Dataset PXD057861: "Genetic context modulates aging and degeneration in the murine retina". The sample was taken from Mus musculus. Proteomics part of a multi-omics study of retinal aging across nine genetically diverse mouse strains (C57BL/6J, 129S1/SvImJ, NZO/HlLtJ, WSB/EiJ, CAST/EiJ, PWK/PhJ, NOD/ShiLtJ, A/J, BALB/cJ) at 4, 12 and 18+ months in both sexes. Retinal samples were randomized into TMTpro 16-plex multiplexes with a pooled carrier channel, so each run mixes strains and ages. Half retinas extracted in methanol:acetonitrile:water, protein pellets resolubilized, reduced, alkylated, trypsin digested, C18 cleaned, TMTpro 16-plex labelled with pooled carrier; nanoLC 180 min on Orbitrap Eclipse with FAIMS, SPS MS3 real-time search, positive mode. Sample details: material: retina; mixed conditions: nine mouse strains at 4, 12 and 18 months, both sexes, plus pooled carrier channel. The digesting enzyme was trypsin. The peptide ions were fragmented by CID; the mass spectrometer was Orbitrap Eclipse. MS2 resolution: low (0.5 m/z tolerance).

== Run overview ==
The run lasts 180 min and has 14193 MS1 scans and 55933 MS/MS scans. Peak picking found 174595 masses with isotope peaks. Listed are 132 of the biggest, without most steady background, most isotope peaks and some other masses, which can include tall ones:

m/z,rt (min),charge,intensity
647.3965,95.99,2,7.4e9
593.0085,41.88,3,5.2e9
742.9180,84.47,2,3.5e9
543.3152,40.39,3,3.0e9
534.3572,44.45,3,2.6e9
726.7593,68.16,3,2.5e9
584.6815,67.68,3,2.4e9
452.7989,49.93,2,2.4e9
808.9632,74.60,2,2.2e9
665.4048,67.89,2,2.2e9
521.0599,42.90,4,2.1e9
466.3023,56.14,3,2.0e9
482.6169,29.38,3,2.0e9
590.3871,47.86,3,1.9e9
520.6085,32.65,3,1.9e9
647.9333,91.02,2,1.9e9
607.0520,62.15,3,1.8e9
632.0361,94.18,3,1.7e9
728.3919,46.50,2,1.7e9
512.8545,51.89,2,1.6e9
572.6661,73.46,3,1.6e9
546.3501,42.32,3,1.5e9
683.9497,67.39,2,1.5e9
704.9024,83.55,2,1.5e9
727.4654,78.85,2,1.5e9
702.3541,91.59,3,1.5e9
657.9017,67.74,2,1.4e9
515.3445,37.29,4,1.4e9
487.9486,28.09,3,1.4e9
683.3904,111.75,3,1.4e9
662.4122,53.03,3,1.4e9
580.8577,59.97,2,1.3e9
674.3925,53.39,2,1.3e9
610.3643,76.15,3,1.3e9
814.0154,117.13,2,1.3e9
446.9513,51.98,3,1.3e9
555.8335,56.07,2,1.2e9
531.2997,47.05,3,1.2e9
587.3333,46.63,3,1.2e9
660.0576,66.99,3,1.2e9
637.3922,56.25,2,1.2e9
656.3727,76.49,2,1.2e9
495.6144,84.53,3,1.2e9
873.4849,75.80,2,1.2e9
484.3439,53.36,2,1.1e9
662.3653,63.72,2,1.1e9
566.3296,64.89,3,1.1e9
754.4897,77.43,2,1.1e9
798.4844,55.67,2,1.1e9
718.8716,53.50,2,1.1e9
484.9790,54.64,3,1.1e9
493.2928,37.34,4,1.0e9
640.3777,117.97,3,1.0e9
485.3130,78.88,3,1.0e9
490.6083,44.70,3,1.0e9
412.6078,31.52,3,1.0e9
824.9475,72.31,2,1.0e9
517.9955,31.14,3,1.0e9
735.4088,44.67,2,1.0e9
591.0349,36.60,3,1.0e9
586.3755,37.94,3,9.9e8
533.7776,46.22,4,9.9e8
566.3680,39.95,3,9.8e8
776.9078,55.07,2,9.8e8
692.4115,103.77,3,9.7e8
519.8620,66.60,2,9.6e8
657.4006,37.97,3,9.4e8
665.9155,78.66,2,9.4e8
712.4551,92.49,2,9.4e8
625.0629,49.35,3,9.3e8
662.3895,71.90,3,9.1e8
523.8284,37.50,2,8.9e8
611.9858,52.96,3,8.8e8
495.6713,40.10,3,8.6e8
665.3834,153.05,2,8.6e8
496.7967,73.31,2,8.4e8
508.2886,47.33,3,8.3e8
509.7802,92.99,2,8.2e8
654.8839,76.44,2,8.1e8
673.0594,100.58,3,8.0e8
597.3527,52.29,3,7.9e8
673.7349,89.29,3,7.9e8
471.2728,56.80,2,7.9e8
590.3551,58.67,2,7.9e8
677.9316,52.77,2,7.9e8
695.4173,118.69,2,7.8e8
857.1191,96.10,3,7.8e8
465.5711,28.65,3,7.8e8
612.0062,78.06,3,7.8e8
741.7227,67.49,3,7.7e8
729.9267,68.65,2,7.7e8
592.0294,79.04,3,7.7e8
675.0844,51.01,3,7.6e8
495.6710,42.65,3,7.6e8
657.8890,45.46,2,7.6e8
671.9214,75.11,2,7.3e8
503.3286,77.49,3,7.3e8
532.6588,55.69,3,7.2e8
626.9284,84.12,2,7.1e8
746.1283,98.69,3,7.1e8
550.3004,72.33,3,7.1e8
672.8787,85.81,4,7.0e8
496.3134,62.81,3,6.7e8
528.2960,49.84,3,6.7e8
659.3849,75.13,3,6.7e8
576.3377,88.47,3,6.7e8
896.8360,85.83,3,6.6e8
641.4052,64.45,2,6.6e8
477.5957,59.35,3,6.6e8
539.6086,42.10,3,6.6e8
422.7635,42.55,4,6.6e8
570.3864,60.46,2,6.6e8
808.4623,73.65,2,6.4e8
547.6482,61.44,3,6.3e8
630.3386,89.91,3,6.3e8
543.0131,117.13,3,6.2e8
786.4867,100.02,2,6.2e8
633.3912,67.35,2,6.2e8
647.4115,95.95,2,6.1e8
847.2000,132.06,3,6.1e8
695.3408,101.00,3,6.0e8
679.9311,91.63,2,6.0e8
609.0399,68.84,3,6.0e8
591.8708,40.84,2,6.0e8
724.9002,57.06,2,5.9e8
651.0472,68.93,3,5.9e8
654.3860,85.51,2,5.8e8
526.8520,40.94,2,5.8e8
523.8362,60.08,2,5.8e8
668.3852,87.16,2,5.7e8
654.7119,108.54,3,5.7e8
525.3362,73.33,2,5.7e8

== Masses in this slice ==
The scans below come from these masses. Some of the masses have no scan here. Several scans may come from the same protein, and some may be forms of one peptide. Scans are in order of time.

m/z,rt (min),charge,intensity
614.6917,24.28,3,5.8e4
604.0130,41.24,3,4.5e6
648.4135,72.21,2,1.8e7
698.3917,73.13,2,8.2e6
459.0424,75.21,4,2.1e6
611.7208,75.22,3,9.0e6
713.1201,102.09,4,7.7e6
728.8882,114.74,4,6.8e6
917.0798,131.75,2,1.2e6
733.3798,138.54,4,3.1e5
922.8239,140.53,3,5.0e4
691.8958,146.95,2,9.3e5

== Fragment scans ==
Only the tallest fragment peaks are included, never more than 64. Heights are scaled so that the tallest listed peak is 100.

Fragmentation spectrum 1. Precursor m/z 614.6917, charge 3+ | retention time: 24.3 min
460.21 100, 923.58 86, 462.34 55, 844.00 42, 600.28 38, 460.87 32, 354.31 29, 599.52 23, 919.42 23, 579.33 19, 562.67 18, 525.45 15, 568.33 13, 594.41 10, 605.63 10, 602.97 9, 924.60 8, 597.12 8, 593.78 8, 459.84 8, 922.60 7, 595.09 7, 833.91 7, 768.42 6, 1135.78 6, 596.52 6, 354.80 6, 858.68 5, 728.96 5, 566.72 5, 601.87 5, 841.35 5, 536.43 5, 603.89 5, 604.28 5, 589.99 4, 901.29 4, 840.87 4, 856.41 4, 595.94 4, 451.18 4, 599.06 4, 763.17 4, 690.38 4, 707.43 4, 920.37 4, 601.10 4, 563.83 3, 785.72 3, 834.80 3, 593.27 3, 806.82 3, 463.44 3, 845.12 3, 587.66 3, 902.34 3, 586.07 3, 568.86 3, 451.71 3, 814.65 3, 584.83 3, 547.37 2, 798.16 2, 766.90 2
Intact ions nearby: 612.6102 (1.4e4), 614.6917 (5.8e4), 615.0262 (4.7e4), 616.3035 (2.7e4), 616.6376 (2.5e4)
Best candidate: [+304.2071]-K[+304.2071]ADPDAAHRPR
Confidence in the match: firm, 98%
Annotation: 460.21 y8^2+, 923.58 b3, 462.34 b3^2+, 354.31 y6^2+, 919.42 y8, 568.33 b5^2+, 924.60 b3 iso1, 1135.78 b5, 707.43 y6, 920.37 y8 iso1

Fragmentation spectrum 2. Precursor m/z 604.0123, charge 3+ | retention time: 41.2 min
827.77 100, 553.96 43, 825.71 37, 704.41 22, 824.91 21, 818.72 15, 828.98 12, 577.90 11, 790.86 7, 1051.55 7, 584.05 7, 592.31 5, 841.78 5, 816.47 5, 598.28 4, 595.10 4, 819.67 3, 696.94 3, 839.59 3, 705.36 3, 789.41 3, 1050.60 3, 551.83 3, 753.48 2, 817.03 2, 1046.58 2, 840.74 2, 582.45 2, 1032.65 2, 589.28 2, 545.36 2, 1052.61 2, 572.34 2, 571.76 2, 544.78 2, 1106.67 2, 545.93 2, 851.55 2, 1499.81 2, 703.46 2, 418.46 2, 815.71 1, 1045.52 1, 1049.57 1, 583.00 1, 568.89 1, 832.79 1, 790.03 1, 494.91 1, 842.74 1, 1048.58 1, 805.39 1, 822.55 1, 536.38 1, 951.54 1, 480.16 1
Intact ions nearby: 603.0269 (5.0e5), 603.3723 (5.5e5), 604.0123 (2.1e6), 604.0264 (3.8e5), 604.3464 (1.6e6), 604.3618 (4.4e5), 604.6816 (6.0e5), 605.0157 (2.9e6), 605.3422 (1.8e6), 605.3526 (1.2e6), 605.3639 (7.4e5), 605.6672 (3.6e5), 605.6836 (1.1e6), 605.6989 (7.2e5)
Best candidate: [+304.2071]-LGNDFHTNK[+304.2071]R
Confidence in the match: firm, 99%
Annotation: 553.96 y6^2+, 704.41 b4, 818.72 b9^2+, 598.28 precursor-18^3+, 696.94 y9^2+, 705.36 b4 iso1, 589.28 b3, 1106.67 y6

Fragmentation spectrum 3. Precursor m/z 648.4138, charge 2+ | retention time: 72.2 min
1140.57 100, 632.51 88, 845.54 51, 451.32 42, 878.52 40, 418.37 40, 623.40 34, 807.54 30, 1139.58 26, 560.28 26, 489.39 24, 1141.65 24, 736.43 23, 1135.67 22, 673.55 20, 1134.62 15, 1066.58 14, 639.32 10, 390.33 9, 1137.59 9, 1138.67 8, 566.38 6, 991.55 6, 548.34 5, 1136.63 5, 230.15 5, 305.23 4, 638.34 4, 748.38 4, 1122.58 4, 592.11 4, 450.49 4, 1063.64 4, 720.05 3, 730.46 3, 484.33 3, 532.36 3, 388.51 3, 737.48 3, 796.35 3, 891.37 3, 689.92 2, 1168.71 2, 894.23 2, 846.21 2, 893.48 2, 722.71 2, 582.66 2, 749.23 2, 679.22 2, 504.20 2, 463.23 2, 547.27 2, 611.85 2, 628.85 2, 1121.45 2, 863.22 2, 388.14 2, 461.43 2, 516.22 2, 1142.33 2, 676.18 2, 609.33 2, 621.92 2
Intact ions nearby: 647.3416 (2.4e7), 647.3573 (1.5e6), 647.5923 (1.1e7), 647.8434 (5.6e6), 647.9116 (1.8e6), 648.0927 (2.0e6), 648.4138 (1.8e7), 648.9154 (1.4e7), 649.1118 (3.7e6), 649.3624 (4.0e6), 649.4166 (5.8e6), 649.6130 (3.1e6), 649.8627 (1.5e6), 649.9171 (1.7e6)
Best candidate: [+304.2071]-LAAEGVK[+304.2071]
Confidence in the match: good, 95%
Annotation: 845.54 b6, 451.32 y1, 878.52 y6, 418.37 b1, 807.54 y5, 560.28 b3, 489.39 b2, 736.43 y4, 639.32 precursor-18^2+, 390.33 a1, 737.48 y4 iso1, 461.43 a2

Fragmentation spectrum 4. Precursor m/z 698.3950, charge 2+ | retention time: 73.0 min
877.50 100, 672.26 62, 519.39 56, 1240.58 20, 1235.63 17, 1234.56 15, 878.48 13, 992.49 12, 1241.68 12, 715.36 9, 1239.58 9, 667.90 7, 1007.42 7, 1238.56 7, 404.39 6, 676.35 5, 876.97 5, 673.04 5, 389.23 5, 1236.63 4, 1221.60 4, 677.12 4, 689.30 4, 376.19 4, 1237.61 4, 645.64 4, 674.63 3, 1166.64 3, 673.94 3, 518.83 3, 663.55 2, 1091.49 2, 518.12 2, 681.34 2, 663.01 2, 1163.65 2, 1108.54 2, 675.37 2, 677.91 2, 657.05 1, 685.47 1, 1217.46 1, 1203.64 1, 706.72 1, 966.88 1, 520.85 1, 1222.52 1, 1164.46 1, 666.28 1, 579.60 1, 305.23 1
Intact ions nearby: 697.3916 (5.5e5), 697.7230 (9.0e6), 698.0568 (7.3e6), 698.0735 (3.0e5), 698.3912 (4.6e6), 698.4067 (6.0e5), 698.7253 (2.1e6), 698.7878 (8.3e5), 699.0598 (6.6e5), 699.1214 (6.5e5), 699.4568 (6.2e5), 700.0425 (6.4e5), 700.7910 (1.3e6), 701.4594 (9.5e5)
Best candidate: [+304.2071]-VDPVYETLR
Confidence in the match: firm, 99%
Annotation: 877.50 y7, 519.39 b2, 992.49 y8, 715.36 b4, 1007.42 b6, 404.39 b1, 389.23 y3, 1221.60 b8, 689.30 precursor-18^2+, 376.19 a1, 518.12 y4, 681.34 y5, 1108.54 b7, 1222.52 b8 iso1

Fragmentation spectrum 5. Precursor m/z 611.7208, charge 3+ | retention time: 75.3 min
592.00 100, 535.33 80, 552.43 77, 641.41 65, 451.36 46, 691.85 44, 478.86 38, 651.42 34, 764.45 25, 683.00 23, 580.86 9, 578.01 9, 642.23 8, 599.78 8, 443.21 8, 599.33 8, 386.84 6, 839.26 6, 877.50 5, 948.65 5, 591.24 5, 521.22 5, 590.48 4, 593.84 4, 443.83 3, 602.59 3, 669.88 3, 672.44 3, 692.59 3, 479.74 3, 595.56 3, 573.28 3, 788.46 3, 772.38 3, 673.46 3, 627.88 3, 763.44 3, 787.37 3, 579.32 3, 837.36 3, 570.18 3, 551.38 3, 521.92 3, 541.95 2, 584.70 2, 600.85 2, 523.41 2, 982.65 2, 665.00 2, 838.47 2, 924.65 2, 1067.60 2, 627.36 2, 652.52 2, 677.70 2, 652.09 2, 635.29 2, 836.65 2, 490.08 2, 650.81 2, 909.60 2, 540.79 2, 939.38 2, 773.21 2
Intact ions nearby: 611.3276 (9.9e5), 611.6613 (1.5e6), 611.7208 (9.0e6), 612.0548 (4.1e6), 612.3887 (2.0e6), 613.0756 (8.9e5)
Best candidate: [+304.2071]-TTAGHLALLVTK[+304.2071]
Confidence in the match: firm, 99%
Annotation: 592.00 b9^2+, 535.33 b8^2+, 552.43 y2, 641.41 b10^2+, 451.36 y1, 691.85 b11^2+, 478.86 b7^2+, 651.42 y3, 764.45 y4, 683.00 b11-18^2+, 599.78 y8^2+, 443.21 b6^2+ or y10^3+, 877.50 y5, 948.65 y6, 772.38 b5, 773.21 b5 iso1

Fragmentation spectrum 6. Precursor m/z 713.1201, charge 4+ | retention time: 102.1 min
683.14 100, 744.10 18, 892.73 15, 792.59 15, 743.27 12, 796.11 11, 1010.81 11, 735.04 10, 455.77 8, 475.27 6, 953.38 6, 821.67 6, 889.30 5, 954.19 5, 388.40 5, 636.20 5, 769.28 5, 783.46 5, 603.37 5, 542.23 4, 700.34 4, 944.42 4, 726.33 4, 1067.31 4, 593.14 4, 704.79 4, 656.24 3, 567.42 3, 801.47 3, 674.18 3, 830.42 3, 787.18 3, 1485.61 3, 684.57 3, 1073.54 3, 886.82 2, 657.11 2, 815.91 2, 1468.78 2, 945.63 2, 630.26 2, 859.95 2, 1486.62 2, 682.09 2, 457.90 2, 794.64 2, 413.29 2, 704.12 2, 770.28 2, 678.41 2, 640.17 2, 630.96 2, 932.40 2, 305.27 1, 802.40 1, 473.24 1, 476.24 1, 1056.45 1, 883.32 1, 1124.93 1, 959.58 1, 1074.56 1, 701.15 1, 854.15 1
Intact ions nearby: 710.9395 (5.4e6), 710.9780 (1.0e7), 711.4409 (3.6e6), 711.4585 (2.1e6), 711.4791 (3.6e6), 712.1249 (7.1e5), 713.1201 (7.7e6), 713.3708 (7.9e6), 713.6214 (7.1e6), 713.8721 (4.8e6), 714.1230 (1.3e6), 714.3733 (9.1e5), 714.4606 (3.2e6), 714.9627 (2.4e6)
Best candidate: [+304.2071]-DFFSMK[+304.2071]PEWENLNQSNVR
Confidence in the match: firm, 99%
Annotation: 683.14 b6^2+, 743.27 y12^2+, 796.11 b8^2+, 1010.81 b11^2+, 475.27 y4, 953.38 b10^2+, 889.30 b9^2+, 388.40 y3, 783.46 b4-18, 603.37 y5, 700.34 y6-17, 944.42 y8, 1067.31 b12^2+, 567.42 b2, 801.47 b4, 830.42 y7, 1485.61 y12, 1073.54 y9, 1468.78 y12-17, 1486.62 y12 iso1, 802.40 b4 iso1, 476.24 y4 iso1, 1074.56 y9 iso1, 701.15 y6-17 iso1

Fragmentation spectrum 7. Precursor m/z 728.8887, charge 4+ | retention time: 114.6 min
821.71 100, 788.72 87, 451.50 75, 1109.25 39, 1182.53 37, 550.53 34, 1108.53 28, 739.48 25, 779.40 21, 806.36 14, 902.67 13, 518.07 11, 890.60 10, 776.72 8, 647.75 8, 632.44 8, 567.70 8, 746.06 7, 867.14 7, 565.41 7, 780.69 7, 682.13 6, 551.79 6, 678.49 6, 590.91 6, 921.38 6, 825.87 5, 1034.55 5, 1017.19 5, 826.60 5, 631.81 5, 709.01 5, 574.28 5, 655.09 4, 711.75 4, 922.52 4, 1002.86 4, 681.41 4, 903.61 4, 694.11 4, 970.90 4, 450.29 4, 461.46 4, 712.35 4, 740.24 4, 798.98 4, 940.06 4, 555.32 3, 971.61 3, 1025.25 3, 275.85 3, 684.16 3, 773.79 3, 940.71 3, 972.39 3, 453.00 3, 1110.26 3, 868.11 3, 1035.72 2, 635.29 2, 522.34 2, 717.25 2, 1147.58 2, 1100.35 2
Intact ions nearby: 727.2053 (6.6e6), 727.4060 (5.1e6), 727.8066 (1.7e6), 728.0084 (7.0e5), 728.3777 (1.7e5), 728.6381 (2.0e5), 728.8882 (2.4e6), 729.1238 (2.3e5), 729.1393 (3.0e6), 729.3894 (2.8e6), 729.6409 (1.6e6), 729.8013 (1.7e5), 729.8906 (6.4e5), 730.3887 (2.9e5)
Best candidate: [+304.2071]-LYPWGIVEVENQAHC[+57.0215]DFVK[+304.2071]
Confidence in the match: firm, 99%
Annotation: 451.50 y1, 1182.53 b17^2+, 550.53 y2, 1108.53 b16^2+, 902.67 b13^2+, 518.07 y10^3+ or b6^2+, 890.60 y12^2+, 776.72 y10^2+, 867.14 b12^2+, 678.49 b3, 1034.55 b6, 940.06 y13^2+, 1025.25 y15^2+, 1035.72 b6 iso1

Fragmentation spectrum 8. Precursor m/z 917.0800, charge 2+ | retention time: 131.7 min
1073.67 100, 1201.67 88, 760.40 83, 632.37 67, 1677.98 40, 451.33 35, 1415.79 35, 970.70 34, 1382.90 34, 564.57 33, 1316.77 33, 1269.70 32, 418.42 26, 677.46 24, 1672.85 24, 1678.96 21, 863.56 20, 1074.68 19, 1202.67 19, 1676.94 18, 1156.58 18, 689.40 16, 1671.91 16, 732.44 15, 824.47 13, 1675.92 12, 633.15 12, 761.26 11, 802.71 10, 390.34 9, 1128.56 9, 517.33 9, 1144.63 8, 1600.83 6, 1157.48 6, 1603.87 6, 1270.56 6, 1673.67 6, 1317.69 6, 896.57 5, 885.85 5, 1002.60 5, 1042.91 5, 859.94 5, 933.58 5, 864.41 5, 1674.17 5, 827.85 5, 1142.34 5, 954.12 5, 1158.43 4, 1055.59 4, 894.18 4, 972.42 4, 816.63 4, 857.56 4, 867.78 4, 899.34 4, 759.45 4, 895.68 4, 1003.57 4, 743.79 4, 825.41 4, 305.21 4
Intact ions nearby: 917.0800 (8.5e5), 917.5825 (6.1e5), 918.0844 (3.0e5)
Best candidate: [+304.2071]-LVDGAPLWLLK[+304.2071]
Confidence in the match: firm, 99%
Annotation: 1073.67 y6, 1201.67 y8, 760.40 b5, 632.37 b3, 451.33 y1, 1415.79 y10, 970.70 b7, 1382.90 b10, 564.57 y2, 1316.77 y9, 1269.70 b9, 418.42 b1, 677.46 y3, 863.56 y4, 1074.68 y6 iso1, 1202.67 y8 iso1, 1156.58 b8, 689.40 b4, 732.44 a5, 761.26 b5 iso1, 390.34 a1, 1128.56 a8, 517.33 b2, 1144.63 y7, 1157.48 b8 iso1, 1270.56 b9 iso1, 1317.69 y9 iso1, 864.41 y4 iso1, 1055.59 y6-18, 857.56 b6

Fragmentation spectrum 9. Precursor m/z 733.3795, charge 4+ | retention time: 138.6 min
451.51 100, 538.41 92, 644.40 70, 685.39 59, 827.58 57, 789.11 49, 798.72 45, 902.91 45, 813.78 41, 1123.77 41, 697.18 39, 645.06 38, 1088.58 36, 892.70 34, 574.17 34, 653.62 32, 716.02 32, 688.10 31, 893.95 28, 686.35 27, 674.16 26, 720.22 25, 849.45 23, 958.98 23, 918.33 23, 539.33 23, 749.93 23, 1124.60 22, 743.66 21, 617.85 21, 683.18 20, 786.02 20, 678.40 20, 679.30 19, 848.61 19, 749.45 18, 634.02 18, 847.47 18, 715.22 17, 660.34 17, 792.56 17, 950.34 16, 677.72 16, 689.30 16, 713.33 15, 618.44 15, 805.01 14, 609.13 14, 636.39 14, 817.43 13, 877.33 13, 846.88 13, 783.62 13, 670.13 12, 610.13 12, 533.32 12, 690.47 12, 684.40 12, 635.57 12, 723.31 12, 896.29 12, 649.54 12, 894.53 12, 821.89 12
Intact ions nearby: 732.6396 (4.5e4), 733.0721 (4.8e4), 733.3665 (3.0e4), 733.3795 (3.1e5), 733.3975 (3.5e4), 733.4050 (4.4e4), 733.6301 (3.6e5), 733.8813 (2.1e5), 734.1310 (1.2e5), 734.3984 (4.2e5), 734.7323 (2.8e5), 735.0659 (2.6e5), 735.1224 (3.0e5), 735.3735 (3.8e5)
Best candidate: [+304.2071]-SYYEANDSASAINIIEEAFSK[+304.2071]
Confidence in the match: firm, 99%
Annotation: 451.51 y1, 538.41 y2, 685.39 y3, 789.11 b12^2+, 902.91 b14^2+, 813.78 y12^2+, 1123.77 b18^2+, 697.18 b10^2+, 892.70 y14^2+, 688.10 b10-18^2+, 686.35 y3 iso1, 958.98 b15^2+, 918.33 b5, 539.33 y2 iso1, 847.47 b4, 950.34 y15^2+ or b15-18^2+

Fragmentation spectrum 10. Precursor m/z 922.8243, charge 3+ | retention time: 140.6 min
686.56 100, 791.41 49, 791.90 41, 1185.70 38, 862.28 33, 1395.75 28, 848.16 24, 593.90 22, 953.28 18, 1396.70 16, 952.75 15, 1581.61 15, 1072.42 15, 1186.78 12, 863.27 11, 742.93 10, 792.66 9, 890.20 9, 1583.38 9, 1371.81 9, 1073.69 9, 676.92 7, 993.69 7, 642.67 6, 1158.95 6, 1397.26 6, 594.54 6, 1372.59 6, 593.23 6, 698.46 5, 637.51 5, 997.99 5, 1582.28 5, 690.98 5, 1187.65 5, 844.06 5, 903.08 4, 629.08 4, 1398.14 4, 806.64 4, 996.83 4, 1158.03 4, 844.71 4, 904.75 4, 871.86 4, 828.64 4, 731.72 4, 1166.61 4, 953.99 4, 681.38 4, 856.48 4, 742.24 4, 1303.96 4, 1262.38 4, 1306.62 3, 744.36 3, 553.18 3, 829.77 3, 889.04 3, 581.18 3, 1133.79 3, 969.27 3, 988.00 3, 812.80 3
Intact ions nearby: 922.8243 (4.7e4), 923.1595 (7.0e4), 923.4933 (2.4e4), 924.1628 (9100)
Best candidate: [+304.2071]-MESPIPILPLPTPDAET[+79.9663]EK[+304.2071]
Confidence in the match: tentative, 40%
Also possible: [+304.2071]-MESPIPILPLPT[+79.9663]PDAETEK[+304.2071] [tentative, 40%]
The doubt is over which residue is modified.
Annotation under the best match: 686.56 y9^2+, 791.41 y11^2+, 1185.70 b8, 862.28 b5, 1395.75 b10, 848.16 y12^2+, 953.28 y14^2+, 1396.70 b10 iso1, 1581.61 y11, 1072.42 b7, 1186.78 b8 iso1, 742.93 y10^2+, 698.46 b10^2+, 742.24 y11-98^2+

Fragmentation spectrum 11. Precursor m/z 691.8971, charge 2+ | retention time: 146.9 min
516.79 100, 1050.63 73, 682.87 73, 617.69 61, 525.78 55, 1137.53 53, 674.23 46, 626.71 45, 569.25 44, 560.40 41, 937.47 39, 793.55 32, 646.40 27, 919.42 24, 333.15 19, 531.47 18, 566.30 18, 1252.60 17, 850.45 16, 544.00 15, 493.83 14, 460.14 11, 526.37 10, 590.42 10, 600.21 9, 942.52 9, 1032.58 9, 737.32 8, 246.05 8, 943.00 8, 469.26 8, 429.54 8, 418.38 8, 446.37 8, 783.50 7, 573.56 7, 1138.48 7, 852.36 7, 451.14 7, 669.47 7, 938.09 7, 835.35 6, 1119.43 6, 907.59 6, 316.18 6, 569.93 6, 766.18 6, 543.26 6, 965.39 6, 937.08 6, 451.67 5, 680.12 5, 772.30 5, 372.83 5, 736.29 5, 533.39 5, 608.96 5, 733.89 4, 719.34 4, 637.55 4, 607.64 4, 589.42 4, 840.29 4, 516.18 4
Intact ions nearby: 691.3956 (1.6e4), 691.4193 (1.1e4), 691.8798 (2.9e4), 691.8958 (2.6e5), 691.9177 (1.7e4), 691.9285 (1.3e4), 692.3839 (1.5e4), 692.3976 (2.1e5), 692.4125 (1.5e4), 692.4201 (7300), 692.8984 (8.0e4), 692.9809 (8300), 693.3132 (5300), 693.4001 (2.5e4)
Best candidate: [+304.2071]-LLDFGSLSNL
Confidence in the match: firm, 99%
Annotation: 1050.63 b7, 682.87 precursor-18^2+, 1137.53 b8, 937.47 b6, 793.55 b4, 646.40 b3, 919.42 b6-18, 333.15 y3, 531.47 b2, 850.45 b5, 590.42 y6, 1032.58 b7-18, 737.32 y7, 246.05 y2, 418.38 b1, 446.37 y4, 1138.48 b8 iso1, 852.36 y8, 835.35 y8-17, 316.18 y3-17, 965.39 y9, 533.39 y5, 719.34 y7-18, 516.18 y5-17

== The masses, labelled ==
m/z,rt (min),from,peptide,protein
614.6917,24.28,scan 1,[+304.2071]-K[+304.2071]ADPDAAHRPR,Alkbh5
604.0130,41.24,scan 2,[+304.2071]-LGNDFHTNK[+304.2071]R,Rps17
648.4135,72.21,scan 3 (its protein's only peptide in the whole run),[+304.2071]-LAAEGVK[+304.2071],Arsi (or a close relative) (rests on one peptide)
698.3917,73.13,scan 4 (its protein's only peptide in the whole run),[+304.2071]-VDPVYETLR,Stac2 (rests on one peptide)
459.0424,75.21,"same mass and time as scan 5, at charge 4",[+304.2071]-TTAGHLALLVTK[+304.2071],Slc12a5
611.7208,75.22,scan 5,[+304.2071]-TTAGHLALLVTK[+304.2071],Slc12a5
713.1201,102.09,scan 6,[+304.2071]-DFFSMK[+304.2071]PEWENLNQSNVR,Slc12a5
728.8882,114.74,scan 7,[+304.2071]-LYPWGIVEVENQAHC[+57.0215]DFVK[+304.2071],Septin5
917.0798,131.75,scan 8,[+304.2071]-LVDGAPLWLLK[+304.2071],Fbxo2
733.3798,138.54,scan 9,[+304.2071]-SYYEANDSASAINIIEEAFSK[+304.2071],Gtf3c3
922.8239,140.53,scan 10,[+304.2071]-MESPIPILPLPTPDAET[+79.9663]EK[+304.2071] (only a guess),"Septin5, if the peptide is right"
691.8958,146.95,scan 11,[+304.2071]-LLDFGSLSNL,Rps17

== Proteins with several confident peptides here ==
- Scans 2 and 11: 2 peptides of Small ribosomal subunit protein eS17 (Rps17, P63276). These scans cover residues 24-33 and 108-117 of its 135 residues.
- Scans 5 and 6: 2 peptides of Solute carrier family 12 member 5 (Slc12a5, Q91V14). These scans cover residues 821-832 and 1053-1070 of its 1138 residues.